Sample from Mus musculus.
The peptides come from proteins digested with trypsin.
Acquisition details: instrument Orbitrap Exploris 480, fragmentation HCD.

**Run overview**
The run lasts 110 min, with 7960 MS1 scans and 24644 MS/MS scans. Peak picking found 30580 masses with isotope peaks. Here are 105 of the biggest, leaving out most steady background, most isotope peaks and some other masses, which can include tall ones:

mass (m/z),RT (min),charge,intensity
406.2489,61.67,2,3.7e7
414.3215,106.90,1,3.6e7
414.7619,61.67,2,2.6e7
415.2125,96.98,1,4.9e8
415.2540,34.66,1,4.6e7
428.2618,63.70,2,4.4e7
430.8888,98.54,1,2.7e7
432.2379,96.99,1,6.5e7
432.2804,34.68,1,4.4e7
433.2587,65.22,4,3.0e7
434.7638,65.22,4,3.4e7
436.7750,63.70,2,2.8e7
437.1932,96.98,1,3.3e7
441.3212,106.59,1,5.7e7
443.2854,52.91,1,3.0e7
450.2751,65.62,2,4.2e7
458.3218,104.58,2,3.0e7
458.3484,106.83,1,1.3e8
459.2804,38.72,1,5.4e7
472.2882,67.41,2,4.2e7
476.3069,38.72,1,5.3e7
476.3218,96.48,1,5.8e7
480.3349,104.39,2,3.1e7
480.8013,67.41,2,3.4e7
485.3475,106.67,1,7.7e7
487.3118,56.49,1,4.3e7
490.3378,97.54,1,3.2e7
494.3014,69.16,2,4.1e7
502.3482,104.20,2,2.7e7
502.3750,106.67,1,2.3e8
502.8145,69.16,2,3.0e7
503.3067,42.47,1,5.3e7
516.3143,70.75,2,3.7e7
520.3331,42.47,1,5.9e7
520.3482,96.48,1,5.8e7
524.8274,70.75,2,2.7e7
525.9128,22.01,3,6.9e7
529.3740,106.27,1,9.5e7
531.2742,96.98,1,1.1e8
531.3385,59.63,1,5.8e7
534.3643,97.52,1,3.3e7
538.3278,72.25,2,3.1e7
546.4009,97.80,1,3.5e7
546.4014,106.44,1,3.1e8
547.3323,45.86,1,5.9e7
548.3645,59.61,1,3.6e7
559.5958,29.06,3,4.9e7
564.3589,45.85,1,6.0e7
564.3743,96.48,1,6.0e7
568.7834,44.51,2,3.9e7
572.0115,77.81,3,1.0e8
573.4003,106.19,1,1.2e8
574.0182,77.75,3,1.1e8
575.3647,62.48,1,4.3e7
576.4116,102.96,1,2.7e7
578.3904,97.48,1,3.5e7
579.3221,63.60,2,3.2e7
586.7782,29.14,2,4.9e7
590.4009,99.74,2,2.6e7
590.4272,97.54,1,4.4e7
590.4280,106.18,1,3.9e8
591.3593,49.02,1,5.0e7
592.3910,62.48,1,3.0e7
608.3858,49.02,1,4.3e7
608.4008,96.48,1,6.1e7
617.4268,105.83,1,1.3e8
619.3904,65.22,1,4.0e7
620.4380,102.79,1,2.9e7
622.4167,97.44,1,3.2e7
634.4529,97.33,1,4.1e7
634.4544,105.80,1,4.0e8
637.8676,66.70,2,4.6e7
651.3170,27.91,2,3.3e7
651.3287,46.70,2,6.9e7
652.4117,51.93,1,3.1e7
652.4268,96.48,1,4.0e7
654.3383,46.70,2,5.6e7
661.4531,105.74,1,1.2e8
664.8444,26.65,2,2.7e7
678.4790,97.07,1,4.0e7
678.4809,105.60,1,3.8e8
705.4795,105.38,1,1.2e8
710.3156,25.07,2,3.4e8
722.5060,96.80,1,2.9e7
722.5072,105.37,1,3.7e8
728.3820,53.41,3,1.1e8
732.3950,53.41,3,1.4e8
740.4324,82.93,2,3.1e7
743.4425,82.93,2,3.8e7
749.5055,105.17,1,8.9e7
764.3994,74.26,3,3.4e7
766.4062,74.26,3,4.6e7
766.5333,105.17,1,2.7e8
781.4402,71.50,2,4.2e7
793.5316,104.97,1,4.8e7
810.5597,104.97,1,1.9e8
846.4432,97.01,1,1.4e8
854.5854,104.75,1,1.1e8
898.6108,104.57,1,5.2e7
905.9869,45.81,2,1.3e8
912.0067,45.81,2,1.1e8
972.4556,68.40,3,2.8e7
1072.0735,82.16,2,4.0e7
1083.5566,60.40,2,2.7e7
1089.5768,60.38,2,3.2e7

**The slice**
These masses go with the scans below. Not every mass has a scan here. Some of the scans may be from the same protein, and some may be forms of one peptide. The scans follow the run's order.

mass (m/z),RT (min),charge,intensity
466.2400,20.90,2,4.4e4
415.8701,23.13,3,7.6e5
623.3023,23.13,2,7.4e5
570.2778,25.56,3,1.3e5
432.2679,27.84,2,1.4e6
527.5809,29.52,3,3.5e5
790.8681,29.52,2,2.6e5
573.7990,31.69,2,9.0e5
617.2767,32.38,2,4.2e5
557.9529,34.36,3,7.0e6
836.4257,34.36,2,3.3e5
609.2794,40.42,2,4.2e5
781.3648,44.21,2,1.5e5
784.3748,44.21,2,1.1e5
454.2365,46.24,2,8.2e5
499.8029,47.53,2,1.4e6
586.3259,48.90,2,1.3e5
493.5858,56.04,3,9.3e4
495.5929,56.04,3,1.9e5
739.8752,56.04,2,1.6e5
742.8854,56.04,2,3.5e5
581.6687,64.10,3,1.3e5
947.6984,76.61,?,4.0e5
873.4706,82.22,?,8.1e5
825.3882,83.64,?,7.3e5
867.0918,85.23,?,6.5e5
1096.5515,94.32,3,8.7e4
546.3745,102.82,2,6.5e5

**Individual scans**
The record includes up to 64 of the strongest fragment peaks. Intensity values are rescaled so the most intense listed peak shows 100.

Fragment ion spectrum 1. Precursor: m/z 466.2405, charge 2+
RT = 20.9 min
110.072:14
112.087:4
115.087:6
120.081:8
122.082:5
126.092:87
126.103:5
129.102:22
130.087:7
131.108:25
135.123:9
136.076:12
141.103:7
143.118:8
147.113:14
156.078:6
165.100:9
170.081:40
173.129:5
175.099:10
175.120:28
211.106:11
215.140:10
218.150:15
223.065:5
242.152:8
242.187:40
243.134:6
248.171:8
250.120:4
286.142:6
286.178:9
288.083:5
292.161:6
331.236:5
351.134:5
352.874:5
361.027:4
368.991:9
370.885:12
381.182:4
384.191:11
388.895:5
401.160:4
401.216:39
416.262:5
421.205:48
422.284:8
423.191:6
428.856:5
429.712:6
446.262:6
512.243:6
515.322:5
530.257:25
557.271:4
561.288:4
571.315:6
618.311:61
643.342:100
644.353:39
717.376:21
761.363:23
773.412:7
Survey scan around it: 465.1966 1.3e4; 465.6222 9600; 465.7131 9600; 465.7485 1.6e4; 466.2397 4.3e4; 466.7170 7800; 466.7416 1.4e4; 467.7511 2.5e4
Peak identities:
147.113  y1
218.150  y2
331.236  y3
446.262  y4
561.288  y5
618.311  y6
717.376  y7
129.102  y1-18
130.087  y1-17
286.178  a2
Proposed sequence: K(+86.00)VGDDIAK, probability 90%
Protein: Large ribosomal subunit protein uL11 (Rpl12, P35979)

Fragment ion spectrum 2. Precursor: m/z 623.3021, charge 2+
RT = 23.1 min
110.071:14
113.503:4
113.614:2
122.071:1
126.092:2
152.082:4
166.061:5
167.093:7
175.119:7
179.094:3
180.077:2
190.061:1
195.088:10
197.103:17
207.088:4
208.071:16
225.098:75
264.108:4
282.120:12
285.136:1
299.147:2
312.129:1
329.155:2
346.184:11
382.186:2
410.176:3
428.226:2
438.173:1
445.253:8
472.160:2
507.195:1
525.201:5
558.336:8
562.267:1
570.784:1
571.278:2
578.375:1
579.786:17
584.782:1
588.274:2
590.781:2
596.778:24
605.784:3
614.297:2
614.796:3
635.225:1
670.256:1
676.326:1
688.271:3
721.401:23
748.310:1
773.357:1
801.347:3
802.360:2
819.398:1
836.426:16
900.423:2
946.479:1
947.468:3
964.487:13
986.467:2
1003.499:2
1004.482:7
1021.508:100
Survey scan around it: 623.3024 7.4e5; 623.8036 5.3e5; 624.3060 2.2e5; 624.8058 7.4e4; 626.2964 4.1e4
Peak identities:
175.119  y1
346.184  y3
445.253  y4
558.336  y5
721.401  y6
836.426  y7
964.487  y8
1021.508  y9
579.786  y10(2+)
225.098  b2
282.120  b3
410.176  b4
525.201  b5
688.271  b6
801.347  b7
900.423  b8
329.155  y3-17
428.226  y4-17
819.398  y7-17
946.479  y8-18
947.468  y8-17
1003.499  y9-18
1004.482  y9-17
570.784  y10-18(2+)
571.278  y10-17(2+)
207.088  b2-18
264.108  b3-18
507.195  b5-18
670.256  b6-18
197.103  a2
382.186  a4
773.357  a7
614.297  p-18(2+)
614.796  p-17(2+)
167.093  internal HG-28
195.088  internal HG
438.173  internal HGQD
110.071  immonium H
Proposed sequence: SHGQDYLVGNR, probability 99%
Protein: Glutathione S-transferase A3 (Gsta3, P30115) (or a close relative)

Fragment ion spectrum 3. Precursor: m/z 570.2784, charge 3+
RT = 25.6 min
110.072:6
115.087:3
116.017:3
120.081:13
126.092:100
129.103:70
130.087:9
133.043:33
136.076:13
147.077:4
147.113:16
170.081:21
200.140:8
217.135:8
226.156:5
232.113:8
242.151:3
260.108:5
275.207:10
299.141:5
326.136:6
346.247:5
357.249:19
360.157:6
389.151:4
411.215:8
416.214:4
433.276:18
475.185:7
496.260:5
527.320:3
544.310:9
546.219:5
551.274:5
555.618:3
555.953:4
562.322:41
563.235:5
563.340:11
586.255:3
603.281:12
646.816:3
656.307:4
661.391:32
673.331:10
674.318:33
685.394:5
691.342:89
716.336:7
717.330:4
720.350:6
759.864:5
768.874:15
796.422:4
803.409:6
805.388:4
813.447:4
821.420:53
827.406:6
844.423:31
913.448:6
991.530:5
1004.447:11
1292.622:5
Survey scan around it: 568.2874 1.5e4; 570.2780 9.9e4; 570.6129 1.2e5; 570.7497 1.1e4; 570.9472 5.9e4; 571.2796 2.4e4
Peak identities:
147.113  y1
275.207  y2
346.247  y3
433.276  y4
562.322  y5
661.391  y6
821.420  y7
411.215  y7(2+)
226.156  b2
603.281  b5
674.318  b6
129.103  y1-18
130.087  y1-17
544.310  y5-18
803.409  y7-18
586.255  b5-17
656.307  b6-18
360.157  internal PFD
389.151  internal C(+57.02)VE
416.214  internal ESAK
475.185  internal PFDD
546.219  internal PFDDA
120.081  immonium F
133.043  immonium C(cam)
Proposed sequence: KPFDDAK(+86.00)C(+57.02)VESAKK, probability 99%
Protein: Glutathione S-transferase A3 (Gsta3, P30115)

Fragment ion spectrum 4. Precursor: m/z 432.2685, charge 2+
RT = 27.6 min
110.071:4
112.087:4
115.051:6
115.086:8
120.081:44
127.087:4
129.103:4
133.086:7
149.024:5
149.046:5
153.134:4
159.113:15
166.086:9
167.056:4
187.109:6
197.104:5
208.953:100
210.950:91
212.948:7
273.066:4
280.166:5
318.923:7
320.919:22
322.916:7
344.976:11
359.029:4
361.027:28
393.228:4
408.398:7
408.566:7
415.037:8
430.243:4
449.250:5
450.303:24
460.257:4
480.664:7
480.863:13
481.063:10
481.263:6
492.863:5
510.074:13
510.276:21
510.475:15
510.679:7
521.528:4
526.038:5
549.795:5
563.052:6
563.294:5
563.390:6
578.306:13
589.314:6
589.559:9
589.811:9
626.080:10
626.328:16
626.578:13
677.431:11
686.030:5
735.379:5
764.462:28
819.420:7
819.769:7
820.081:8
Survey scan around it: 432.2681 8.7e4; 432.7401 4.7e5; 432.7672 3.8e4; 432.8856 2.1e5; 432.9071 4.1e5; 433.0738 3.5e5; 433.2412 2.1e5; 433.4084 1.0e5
Peak identities:
153.134  y1
450.303  y4
563.390  y5
677.431  y6
764.462  y7
187.109  b2
159.113  a2
Proposed sequence: VSNLPTVK(+6.02), probability 75%
Protein: Glutathione S-transferase A3 (Gsta3, P30115), if the peptide is right

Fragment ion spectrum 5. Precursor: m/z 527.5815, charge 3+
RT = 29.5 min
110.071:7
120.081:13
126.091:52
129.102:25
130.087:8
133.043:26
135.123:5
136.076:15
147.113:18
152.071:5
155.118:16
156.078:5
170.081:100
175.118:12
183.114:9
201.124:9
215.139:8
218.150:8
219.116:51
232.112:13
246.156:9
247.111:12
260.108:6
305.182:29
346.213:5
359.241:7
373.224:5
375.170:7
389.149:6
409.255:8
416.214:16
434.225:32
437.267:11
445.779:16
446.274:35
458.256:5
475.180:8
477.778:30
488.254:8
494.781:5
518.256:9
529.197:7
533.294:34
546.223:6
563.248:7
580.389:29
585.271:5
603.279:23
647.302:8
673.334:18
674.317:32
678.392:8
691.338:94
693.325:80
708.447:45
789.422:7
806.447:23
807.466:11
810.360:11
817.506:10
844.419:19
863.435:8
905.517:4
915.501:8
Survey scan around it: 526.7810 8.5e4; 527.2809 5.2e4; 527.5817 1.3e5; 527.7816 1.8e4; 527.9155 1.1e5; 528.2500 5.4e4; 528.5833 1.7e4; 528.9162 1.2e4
Compared with scan 3, the neutral mass is about 128.09 Da lighter. The peaks in common include that scan's b5, b6 and y1. Shifted by that mass: that scan's y3 to 218.150 (y2 here), y4 to 305.182 (y3 here), y5 to 434.225 (y4 here), y6 to 533.294 (y5 here), y7 to 693.325 (y6 here).
Peak identities:
147.113  y1
218.150  y2
305.182  y3
434.225  y4
533.294  y5
693.325  y6
373.224  b3
488.254  b4
603.279  b5
674.317  b6
129.102  y1-18
130.087  y1-17
201.124  y2-17
416.214  y4-18
585.271  b5-18
389.149  internal C(+57.02)VE
475.180  internal PFDD
546.223  internal PFDDA
120.081  immonium F
133.043  immonium C(cam)
Proposed sequence: KPFDDAK(+86.00)C(+57.02)VESAK, probability 99%
Protein: Glutathione S-transferase A3 (Gsta3, P30115)

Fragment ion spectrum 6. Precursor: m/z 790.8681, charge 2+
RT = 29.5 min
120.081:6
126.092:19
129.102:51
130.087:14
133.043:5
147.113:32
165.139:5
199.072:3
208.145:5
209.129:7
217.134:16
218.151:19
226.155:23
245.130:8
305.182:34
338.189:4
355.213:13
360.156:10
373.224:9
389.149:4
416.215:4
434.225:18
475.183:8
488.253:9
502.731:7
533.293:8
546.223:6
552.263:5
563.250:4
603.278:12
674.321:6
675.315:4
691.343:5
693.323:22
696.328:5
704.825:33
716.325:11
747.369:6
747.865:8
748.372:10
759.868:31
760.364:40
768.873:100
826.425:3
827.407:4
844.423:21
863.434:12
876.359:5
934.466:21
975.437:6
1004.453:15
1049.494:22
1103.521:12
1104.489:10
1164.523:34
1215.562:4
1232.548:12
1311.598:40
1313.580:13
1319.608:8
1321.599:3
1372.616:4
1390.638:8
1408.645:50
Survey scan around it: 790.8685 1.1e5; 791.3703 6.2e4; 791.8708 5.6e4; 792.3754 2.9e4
The same neutral mass as scan 5, at another charge and at about the same time. Recurring here: scan 5's b5, b6, y1, y2, y3, y4, y5 and y6.
Peak identities:
147.113  y1
218.151  y2
305.182  y3
434.225  y4
533.293  y5
693.323  y6
226.155  b2
373.224  b3
488.253  b4
603.278  b5
674.321  b6
129.102  y1-18
130.087  y1-17
416.215  y4-18
675.315  y6-18
208.145  b2-18
209.129  b2-17
355.213  b3-18
360.156  internal PFD
389.149  internal C(+57.02)VE
475.183  internal PFDD
546.223  internal PFDDA
120.081  immonium F
133.043  immonium C(cam)
Proposed sequence: KPFDDAK(+86.00)C(+57.02)VESAK, probability 99%
Protein: Glutathione S-transferase A3 (Gsta3, P30115)

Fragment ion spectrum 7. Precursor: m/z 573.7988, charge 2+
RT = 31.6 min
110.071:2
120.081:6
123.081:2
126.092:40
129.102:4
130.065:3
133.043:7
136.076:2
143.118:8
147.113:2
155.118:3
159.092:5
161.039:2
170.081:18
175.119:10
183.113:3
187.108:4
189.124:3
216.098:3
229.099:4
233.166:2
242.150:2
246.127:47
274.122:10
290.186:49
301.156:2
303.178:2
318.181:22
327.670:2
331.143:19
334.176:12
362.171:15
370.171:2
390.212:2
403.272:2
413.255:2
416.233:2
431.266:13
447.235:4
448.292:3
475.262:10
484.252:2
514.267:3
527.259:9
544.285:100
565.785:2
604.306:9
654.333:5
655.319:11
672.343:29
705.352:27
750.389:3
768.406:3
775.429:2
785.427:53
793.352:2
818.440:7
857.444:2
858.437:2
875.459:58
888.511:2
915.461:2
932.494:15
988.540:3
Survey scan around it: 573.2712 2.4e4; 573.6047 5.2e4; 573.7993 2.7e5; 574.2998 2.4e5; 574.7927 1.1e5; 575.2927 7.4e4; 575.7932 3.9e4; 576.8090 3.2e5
Peak identities:
175.119  y1
303.178  y2
390.212  y3
447.235  y4
544.285  y5
672.343  y6
785.427  y7
932.494  y8
362.171  b2
527.259  y5-17
654.333  y6-18
655.319  y6-17
327.670  y6-18(2+)
768.406  y7-17
915.461  y8-17
187.108  a1
334.176  a2
216.098  internal SQ
242.150  internal LQ
370.171  internal QPGS
120.081  immonium F
Proposed sequence: K(+86.00)FLQPGSQR, probability 99%
Protein: Glutathione S-transferase A3 (Gsta3, P30115) (or a close relative)

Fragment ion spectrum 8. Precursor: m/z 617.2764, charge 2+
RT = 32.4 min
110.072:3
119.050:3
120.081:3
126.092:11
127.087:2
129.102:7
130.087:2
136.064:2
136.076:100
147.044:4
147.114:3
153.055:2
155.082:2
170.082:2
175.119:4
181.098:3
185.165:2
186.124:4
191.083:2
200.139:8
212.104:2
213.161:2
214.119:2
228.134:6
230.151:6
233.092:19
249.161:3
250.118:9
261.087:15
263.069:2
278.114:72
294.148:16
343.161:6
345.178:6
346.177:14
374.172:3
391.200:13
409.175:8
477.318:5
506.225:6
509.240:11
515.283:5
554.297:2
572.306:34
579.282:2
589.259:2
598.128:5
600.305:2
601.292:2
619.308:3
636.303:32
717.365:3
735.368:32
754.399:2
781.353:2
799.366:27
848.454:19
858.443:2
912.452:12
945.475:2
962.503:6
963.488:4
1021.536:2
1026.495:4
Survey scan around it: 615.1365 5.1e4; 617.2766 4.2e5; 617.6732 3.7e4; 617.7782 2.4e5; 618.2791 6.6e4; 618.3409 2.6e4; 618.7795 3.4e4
Peak identities:
147.114  y1
294.148  y2
409.175  y3
278.114  b2
391.200  b3
129.102  y1-18
130.087  y1-17
230.151  y2-64
345.178  y3-64
261.087  b2-17
374.172  b3-17
250.118  a2
200.139  internal NL-28
228.134  internal NL
263.069  internal DM(+15.99)
136.076  immonium Y
Proposed sequence: YNLYGK(+86.00)DM(+15.99)K, probability 98%
Protein: Glutathione S-transferase A3 (Gsta3, P30115)

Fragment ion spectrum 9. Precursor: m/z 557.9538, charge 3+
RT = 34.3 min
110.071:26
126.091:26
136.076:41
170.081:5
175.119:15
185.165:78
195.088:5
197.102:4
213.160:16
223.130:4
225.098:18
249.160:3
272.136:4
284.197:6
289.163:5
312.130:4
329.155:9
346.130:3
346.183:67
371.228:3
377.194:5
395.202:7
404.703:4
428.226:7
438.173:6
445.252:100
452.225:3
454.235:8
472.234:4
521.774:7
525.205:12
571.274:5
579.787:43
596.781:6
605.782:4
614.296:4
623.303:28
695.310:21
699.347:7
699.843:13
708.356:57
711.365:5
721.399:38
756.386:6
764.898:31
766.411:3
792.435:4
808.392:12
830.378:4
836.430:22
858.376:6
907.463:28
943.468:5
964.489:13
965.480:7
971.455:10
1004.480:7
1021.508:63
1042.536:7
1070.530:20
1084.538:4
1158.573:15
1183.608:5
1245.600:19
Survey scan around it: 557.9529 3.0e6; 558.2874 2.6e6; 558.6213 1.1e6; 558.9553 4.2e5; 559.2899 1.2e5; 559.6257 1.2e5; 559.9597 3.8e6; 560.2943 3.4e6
Relative to scan 2, the neutral mass is about 426.25 Da heavier. The peaks in common include that scan's y1, y3, y4, y6, y8, y9 and y10(2+). Moved by the same mass: that scan's b4 to 836.430 (b7 here).
Peak identities:
175.119  y1
289.163  y2
346.183  y3
445.252  y4
223.130  y4(2+)
721.399  y6
964.489  y8
1021.508  y9
1158.573  y10
579.787  y10(2+)
1245.600  y11
623.303  y11(2+)
213.160  b2
836.430  b7
272.136  y2-17
329.155  y3-17
428.226  y4-17
1004.480  y9-17
571.274  y10-17(2+)
185.165  a2
195.088  internal HG
197.102  internal SH-28
225.098  internal SH
438.173  internal HGQD
110.071  immonium H
136.076  immonium Y
Proposed sequence: VLK(+86.00)SHGQDYLVGNR, probability 99%
Protein: Glutathione S-transferase A3 (Gsta3, P30115) (or a close relative)

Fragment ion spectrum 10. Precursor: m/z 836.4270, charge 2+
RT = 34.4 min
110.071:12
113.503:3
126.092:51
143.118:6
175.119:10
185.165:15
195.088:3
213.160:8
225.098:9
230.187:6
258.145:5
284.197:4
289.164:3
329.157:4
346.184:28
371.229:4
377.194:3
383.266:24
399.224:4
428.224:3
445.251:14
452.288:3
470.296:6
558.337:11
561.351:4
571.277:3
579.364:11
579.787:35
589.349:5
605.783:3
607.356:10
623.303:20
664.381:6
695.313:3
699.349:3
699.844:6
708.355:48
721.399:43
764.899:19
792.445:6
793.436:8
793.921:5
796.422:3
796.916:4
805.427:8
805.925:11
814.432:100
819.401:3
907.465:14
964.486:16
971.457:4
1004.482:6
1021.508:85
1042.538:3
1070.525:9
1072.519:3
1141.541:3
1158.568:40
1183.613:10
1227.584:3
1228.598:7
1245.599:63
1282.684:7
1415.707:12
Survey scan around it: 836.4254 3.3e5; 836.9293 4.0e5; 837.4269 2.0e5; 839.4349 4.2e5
The same neutral mass as scan 9, in a different charge state and at about the same time. Recurring here: that scan's y4, y6, y8, y9, y10, y10(2+), y11 and y11(2+).
Peak identities:
175.119  y1
289.164  y2
346.184  y3
445.251  y4
558.337  y5
721.399  y6
964.486  y8
1021.508  y9
1158.568  y10
579.787  y10(2+)
1245.599  y11
623.303  y11(2+)
213.160  b2
329.157  y3-17
428.224  y4-17
1004.482  y9-17
1141.541  y10-17
571.277  y10-17(2+)
819.401  b7-17
185.165  a2
195.088  internal HG
225.098  internal SH
110.071  immonium H
Proposed sequence: VLK(+86.00)SHGQDYLVGNR, probability 99%
Protein: Glutathione S-transferase A3 (Gsta3, P30115) (or a close relative)

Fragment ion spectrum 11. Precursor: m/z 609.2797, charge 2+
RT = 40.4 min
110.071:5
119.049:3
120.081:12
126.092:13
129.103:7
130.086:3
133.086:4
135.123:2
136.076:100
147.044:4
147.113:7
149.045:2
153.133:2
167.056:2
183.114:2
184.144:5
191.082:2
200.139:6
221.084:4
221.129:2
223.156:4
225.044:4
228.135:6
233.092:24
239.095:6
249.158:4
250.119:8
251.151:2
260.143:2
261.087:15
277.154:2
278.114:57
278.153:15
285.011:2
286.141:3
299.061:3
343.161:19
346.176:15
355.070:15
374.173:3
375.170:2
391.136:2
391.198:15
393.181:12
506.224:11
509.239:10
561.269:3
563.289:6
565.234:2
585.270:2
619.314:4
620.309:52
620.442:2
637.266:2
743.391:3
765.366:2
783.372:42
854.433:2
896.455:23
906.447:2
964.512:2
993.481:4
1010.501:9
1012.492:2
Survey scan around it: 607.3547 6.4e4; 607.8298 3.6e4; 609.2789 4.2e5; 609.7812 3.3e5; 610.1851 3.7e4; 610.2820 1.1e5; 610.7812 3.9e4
Against scan 8, this peptide measures about 15.99 Da lighter. The peaks in common include scan 8's b2, b3 and y1. Moved by the same mass: that scan's y2 to 278.153, y3 to 393.181.
Peak identities:
147.113  y1
278.153  y2
393.181  y3
278.114  b2
391.198  b3
129.103  y1-18
130.086  y1-17
260.143  y2-18
375.170  y3-18
261.087  b2-17
374.173  b3-17
250.119  a2
136.076  immonium Y
Proposed sequence: YNLYGK(+86.00)DMK, probability 99%
Protein: Glutathione S-transferase A3 (Gsta3, P30115)

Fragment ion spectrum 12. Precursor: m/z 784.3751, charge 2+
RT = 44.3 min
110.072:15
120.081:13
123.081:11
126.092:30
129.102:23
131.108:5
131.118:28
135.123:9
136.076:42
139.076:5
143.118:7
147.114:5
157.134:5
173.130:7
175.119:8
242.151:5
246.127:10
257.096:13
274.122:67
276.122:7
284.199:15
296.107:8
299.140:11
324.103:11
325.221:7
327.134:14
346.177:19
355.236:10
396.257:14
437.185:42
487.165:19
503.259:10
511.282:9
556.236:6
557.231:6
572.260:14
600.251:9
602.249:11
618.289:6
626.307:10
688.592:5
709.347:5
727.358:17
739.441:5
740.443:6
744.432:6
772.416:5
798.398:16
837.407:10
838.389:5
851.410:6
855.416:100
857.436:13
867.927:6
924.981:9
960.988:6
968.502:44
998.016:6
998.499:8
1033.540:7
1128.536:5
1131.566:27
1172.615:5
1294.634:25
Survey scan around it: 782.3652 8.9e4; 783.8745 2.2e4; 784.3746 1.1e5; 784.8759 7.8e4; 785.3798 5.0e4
Peak identities:
325.221  y3
396.257  y4
511.282  y5
626.307  y6
727.358  y7
798.398  y8
855.416  y9
968.502  y10
1131.566  y11
1294.634  y12
274.122  b2
437.185  b3
600.251  b4
135.123  y1-18
709.347  y7-18
837.407  y9-18
838.389  y9-17
246.127  a2
242.151  internal IGA
296.107  internal C(+57.02)Y-28
299.140  internal YY-28
324.103  internal C(+57.02)Y
327.134  internal YY
487.165  internal C(+57.02)YY
136.076  immonium Y
Proposed sequence: LC(+57.02)YYIGATDDAATK(+6.02), probability 99%
Protein: Mesencephalic astrocyte-derived neurotrophic factor (Manf, Q9CXI5)

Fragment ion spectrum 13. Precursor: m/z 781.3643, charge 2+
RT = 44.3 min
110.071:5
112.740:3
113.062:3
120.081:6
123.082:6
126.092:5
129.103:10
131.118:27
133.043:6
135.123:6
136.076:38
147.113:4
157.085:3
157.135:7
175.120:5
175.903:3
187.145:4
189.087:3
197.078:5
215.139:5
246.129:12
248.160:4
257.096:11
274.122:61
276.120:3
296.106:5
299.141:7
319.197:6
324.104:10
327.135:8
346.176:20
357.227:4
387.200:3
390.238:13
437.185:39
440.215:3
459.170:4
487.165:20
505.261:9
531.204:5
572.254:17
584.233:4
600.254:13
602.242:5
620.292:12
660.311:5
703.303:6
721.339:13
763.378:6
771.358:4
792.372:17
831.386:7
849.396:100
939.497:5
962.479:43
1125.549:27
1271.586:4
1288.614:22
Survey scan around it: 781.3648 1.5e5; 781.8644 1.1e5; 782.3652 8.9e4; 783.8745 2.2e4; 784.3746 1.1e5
Compared with scan 12, this peptide measures about 6.02 Da lighter. The peaks in common include scan 12's b2, b3 and b4. Shifted by that mass: that scan's y3 to 319.197, y4 to 390.238, y5 to 505.261, y6 to 620.292, y7 to 721.339.
Peak identities:
147.113  y1
248.160  y2
319.197  y3
390.238  y4
505.261  y5
620.292  y6
721.339  y7
792.372  y8
849.396  y9
962.479  y10
1125.549  y11
1288.614  y12
274.122  b2
437.185  b3
600.254  b4
129.103  y1-18
831.386  y9-18
1271.586  y12-17
246.129  a2
572.254  a4
296.106  internal C(+57.02)Y-28
299.141  internal YY-28
324.104  internal C(+57.02)Y
327.135  internal YY
487.165  internal C(+57.02)YY
133.043  immonium C(cam)
136.076  immonium Y
Proposed sequence: LC(+57.02)YYIGATDDAATK, probability 99%
Protein: Mesencephalic astrocyte-derived neurotrophic factor (Manf, Q9CXI5)

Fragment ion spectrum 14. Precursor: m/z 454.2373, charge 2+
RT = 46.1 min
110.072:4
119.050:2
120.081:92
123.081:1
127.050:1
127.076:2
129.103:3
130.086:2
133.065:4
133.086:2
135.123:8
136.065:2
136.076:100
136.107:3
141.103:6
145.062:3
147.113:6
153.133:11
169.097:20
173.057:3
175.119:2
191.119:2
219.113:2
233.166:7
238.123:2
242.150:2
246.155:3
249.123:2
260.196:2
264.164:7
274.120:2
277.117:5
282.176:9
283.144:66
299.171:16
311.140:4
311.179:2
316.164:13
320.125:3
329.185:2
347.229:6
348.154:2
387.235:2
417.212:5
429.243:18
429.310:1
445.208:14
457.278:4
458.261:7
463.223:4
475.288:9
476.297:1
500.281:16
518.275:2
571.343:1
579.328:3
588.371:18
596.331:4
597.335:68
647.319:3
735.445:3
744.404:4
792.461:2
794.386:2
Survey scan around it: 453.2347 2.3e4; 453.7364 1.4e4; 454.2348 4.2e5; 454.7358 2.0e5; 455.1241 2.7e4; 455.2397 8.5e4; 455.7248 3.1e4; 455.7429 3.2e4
Peak identities:
153.133  y1
282.176  y2
429.243  y3
500.281  y4
597.335  y5
299.171  y5(2+)
744.404  y6
311.140  b2
135.123  y1-18
136.107  y1-17
264.164  y2-18
579.328  y5-18
283.144  a2
141.103  internal PA-28
169.097  internal PA
191.119  internal AF-28
219.113  internal AF
249.123  internal FE-28
277.117  internal FE
316.164  internal FPA
348.154  internal AFE
445.208  internal PAFE
120.081  immonium F
136.076  immonium Y
Proposed sequence: YFPAFEK(+6.02), probability 99%
Protein: Glutathione S-transferase A3 (Gsta3, P30115)

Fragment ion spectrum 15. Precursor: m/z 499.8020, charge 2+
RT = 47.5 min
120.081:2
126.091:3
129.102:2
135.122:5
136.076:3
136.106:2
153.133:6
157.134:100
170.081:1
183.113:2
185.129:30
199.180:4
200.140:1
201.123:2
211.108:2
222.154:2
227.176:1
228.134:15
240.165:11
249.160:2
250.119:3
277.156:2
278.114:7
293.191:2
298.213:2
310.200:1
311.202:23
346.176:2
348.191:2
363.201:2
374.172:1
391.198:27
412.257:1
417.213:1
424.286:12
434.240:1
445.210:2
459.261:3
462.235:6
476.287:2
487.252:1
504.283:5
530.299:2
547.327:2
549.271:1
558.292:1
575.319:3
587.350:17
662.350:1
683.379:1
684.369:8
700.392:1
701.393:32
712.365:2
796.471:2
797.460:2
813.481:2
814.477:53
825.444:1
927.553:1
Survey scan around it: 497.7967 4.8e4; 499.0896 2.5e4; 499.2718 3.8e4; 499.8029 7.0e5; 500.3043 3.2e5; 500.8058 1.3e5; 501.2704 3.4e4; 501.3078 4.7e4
Peak identities:
153.133  y1
240.165  y2
311.202  y3
424.286  y4
587.350  y5
701.393  y6
814.477  y7
927.553  y8
185.129  b2
298.213  b3
412.257  b4
575.319  b5
135.122  y1-18
136.106  y1-17
222.154  y2-18
293.191  y3-18
683.379  y6-18
684.369  y6-17
796.471  y7-18
558.292  b5-17
157.134  a2
547.327  a5
199.180  internal IL-28
200.140  internal LN-28
227.176  internal IL
228.134  internal LN
249.160  internal YI-28
250.119  internal NY-28
277.156  internal YI
278.114  internal NY
348.191  internal YIA
391.198  internal LNY
462.235  internal NYIA
504.283  internal ILNY
136.076  immonium Y
Proposed sequence: AILNYIASK(+6.02), probability 99%
Protein: Glutathione S-transferase A3 (Gsta3, P30115)

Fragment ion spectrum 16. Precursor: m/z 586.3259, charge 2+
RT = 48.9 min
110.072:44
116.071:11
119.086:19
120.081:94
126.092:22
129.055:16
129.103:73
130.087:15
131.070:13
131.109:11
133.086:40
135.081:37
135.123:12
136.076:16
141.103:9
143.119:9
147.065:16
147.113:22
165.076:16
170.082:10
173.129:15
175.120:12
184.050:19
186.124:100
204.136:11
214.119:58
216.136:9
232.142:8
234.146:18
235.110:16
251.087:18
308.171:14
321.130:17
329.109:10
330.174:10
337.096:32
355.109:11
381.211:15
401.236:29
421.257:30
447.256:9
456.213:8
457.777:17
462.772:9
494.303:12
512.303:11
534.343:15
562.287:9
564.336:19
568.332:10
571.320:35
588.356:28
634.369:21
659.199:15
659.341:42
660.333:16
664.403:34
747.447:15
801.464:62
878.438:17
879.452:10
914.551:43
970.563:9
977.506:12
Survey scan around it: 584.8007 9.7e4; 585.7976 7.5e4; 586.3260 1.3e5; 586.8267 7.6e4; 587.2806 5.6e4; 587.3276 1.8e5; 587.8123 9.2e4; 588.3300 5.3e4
Peak identities:
147.113  y1
234.146  y2
381.211  y3
494.303  y4
214.119  b2
129.103  y1-18
130.087  y1-17
216.136  y2-18
186.124  a2
562.287  internal K(+86.00)IFS
110.072  immonium H
120.081  immonium F
Proposed sequence: NVIHK(+86.00)IFSK, probability 98%
Protein: Eukaryotic translation initiation factor 3 subunit B (Eif3b, Q8JZQ9)

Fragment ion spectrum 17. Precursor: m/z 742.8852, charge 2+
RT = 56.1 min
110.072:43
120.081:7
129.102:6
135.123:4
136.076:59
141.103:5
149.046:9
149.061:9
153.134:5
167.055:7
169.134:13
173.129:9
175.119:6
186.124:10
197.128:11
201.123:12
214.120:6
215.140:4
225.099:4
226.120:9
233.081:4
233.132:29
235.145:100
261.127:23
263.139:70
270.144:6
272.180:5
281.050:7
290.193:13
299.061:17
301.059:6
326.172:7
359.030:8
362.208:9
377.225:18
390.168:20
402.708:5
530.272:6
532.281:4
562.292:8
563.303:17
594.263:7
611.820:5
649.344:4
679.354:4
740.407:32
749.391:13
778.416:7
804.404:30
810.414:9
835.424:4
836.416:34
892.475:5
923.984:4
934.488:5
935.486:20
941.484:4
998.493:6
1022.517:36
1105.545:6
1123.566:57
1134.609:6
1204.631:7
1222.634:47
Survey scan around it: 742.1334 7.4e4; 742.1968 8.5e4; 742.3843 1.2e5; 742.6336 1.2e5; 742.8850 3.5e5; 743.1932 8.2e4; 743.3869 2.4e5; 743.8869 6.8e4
Peak identities:
153.134  y1
290.193  y2
377.225  y3
563.303  y4
749.391  y5
836.416  y6
935.486  y7
1022.517  y8
1123.566  y9
562.292  y9(2+)
1222.634  y10
611.820  y10(2+)
263.139  b2
362.208  b3
135.123  y1-18
272.180  y2-18
1105.545  y9-18
1204.631  y10-18
532.281  b5-18
235.145  a2
173.129  internal VT-28
201.123  internal VT
225.099  internal SH
110.072  immonium H
136.076  immonium Y
Proposed sequence: YVVTSVSWWSHK(+6.02), probability 99%
Protein: Eukaryotic translation initiation factor 3 subunit B (Eif3b, Q8JZQ9)

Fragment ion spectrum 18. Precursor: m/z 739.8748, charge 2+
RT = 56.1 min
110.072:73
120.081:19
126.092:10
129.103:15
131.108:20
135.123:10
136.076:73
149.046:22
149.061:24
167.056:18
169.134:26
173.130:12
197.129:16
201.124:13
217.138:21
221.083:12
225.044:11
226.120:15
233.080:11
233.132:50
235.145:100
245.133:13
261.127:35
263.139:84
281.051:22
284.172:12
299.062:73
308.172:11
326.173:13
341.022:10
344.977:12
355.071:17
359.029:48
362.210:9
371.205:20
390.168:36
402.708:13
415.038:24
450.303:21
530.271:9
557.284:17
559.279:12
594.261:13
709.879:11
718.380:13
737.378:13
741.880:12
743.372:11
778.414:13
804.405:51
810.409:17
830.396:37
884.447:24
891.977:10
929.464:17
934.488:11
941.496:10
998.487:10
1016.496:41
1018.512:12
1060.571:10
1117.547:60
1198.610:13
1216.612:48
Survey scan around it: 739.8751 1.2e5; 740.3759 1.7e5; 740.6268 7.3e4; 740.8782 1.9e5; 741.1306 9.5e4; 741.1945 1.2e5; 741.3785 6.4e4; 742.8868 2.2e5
Against scan 17, this peptide measures about 6.02 Da lighter. Recurring here: scan 17's b2 and b3. Shifted by that mass: scan 17's y2 to 284.172, y3 to 371.205, y4 to 557.284, y6 to 830.396, y7 to 929.464.
Peak identities:
284.172  y2
371.205  y3
557.284  y4
830.396  y6
929.464  y7
1016.496  y8
1117.547  y9
559.279  y9(2+)
1216.612  y10
263.139  b2
362.210  b3
129.103  y1-18
998.487  y8-18
1198.610  y10-18
718.380  b7-18
235.145  a2
173.130  internal VT-28
201.124  internal VT
110.072  immonium H
136.076  immonium Y
Proposed sequence: YVVTSVSWWSHK, probability 99%
Protein: Eukaryotic translation initiation factor 3 subunit B (Eif3b, Q8JZQ9)

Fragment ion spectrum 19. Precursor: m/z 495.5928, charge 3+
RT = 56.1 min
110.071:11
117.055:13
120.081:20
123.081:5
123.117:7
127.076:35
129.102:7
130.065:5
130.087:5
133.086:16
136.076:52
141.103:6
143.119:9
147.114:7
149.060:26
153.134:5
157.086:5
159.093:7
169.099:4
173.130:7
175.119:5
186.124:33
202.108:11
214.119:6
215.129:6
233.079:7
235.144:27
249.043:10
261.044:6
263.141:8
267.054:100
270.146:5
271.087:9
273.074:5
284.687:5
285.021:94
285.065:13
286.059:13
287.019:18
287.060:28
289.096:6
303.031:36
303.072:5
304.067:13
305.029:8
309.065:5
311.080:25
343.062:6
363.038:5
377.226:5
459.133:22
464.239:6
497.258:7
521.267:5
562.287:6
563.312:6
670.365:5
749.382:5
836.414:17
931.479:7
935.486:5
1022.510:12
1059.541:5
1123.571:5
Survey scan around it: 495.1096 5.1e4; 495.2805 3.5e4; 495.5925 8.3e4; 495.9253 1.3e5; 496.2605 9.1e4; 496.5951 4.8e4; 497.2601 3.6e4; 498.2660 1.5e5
The same neutral mass as scan 17, in a different charge state and at about the same time. Recurring here: scan 17's y3, y4, y5, y6, y7, y8, y9 and y9(2+).
Peak identities:
153.134  y1
377.226  y3
563.312  y4
749.382  y5
836.414  y6
935.486  y7
1022.510  y8
1123.571  y9
562.287  y9(2+)
263.141  b2
235.144  a2
110.071  immonium H
136.076  immonium Y
159.093  immonium W
Proposed sequence: YVVTSVSWWSHK(+6.02), probability 98%
Protein: Eukaryotic translation initiation factor 3 subunit B (Eif3b, Q8JZQ9)

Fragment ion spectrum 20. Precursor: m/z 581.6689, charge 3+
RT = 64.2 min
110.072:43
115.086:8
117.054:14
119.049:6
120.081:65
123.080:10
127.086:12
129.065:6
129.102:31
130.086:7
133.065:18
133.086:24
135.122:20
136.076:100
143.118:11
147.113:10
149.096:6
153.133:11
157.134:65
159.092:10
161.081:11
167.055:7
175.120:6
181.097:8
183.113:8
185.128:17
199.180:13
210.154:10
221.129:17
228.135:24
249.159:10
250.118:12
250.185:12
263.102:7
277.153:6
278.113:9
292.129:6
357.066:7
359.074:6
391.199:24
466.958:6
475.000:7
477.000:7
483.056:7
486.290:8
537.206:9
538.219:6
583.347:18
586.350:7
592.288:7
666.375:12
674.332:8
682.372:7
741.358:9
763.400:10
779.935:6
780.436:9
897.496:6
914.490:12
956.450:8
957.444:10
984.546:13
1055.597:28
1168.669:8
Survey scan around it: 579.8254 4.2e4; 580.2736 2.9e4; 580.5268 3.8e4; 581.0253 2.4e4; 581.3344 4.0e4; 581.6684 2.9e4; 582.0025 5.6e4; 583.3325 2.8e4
Against scan 15, the neutral mass is about 744.40 Da heavier. The peaks in common include scan 15's b2 and y1. Moved by the same mass: scan 15's y2 to 984.546 (y8 here), y3 to 1055.597 (y9 here), y4 to 1168.669 (y10 here).
Peak identities:
153.133  y1
210.154  y2
763.400  y6
984.546  y8
1055.597  y9
1168.669  y10
666.375  y11(2+)
779.935  y13(2+)
185.128  b2
135.122  y1-18
157.134  a2
391.199  internal LNY
136.076  immonium Y
780.436  y13(2+)+i
Proposed sequence: AILNYIASK(+6.02)YNLYGK(+6.02), probability 99%
Protein: Glutathione S-transferase A3 (Gsta3, P30115)

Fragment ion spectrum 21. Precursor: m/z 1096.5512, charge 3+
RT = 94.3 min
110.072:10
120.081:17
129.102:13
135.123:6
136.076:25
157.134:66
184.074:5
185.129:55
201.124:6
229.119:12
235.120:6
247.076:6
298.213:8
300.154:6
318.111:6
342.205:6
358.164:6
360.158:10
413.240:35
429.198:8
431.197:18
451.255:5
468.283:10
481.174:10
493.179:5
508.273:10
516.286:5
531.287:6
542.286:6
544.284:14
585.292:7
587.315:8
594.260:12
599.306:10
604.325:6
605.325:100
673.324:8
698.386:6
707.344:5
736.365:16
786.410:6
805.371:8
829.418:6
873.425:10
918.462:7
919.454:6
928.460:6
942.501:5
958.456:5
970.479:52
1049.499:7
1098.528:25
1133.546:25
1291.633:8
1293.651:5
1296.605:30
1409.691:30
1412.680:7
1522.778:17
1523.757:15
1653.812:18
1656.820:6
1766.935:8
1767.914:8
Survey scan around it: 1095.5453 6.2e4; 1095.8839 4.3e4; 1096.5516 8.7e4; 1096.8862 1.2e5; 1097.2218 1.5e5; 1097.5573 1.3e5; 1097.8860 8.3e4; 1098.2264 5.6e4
Peak identities:
508.273  y4
605.325  y5
736.365  y6
873.425  y7
970.479  y8
1133.546  y9
1296.605  y10
1409.691  y11
1522.778  y12
1653.812  y13
185.129  b2
298.213  b3
413.240  b4
544.284  b5
707.344  b6
135.123  y1-18
587.315  y5-18
157.134  a2
516.286  a5
201.124  internal ID-28
229.119  internal ID
235.120  internal PH
247.076  internal DM
300.154  internal ADL
342.205  internal IID
358.164  internal DLE
360.158  internal IDM
429.198  internal ADLE
110.072  immonium H
136.076  immonium Y
Proposed sequence: AIIDMYTEGVADLEIMILYYPHMPPEEK(+6.02), probability 90%
Protein: Glutathione S-transferase A3 (Gsta3, P30115)

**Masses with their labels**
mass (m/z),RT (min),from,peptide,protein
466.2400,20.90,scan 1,K(+86.00)VGDDIAK,Rpl12
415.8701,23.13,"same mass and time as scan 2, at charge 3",SHGQDYLVGNR,Gsta3 (or a close relative)
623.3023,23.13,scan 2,SHGQDYLVGNR,Gsta3 (or a close relative)
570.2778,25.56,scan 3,KPFDDAK(+86.00)C(+57.02)VESAKK,Gsta3
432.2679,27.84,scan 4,VSNLPTVK(+6.02) (uncertain),"Gsta3, if the peptide is right"
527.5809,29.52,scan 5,KPFDDAK(+86.00)C(+57.02)VESAK,Gsta3
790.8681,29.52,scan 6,KPFDDAK(+86.00)C(+57.02)VESAK,Gsta3
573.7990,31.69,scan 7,K(+86.00)FLQPGSQR,Gsta3 (or a close relative)
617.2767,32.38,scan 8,YNLYGK(+86.00)DM(+15.99)K,Gsta3
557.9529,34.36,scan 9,VLK(+86.00)SHGQDYLVGNR,Gsta3 (or a close relative)
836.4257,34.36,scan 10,VLK(+86.00)SHGQDYLVGNR,Gsta3 (or a close relative)
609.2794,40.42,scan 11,YNLYGK(+86.00)DMK,Gsta3
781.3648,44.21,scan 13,LC(+57.02)YYIGATDDAATK,Manf
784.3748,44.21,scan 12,LC(+57.02)YYIGATDDAATK(+6.02),Manf
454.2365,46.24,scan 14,YFPAFEK(+6.02),Gsta3
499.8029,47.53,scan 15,AILNYIASK(+6.02),Gsta3
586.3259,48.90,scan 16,NVIHK(+86.00)IFSK,Eif3b
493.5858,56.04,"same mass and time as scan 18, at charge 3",YVVTSVSWWSHK,Eif3b
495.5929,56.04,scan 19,YVVTSVSWWSHK(+6.02),Eif3b
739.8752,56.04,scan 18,YVVTSVSWWSHK,Eif3b
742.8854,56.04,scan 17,YVVTSVSWWSHK(+6.02),Eif3b
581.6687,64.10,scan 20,AILNYIASK(+6.02)YNLYGK(+6.02),Gsta3
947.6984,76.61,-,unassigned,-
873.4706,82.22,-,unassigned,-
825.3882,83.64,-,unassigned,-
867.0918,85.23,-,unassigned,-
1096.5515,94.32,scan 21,AIIDMYTEGVADLEIMILYYPHMPPEEK(+6.02),Gsta3
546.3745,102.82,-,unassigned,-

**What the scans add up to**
- Scans 2, 3, 5, 6, 7, 8, 9, 10, 11, 14, 15, 20 and 21: 10 peptides of Glutathione S-transferase A3 (Gsta3, P30115). These scans cover residues 70-87, 90-117, 132-152 and 196-218 of its 221 residues. 3 of the peptides could also come from a close relative. Scan 4 may belong here too.
- Scans 16, 17, 18 and 19: 2 peptides of Eukaryotic translation initiation factor 3 subunit B (Eif3b, Q8JZQ9). These scans cover residues 194-202 and 654-665 of its 803 residues.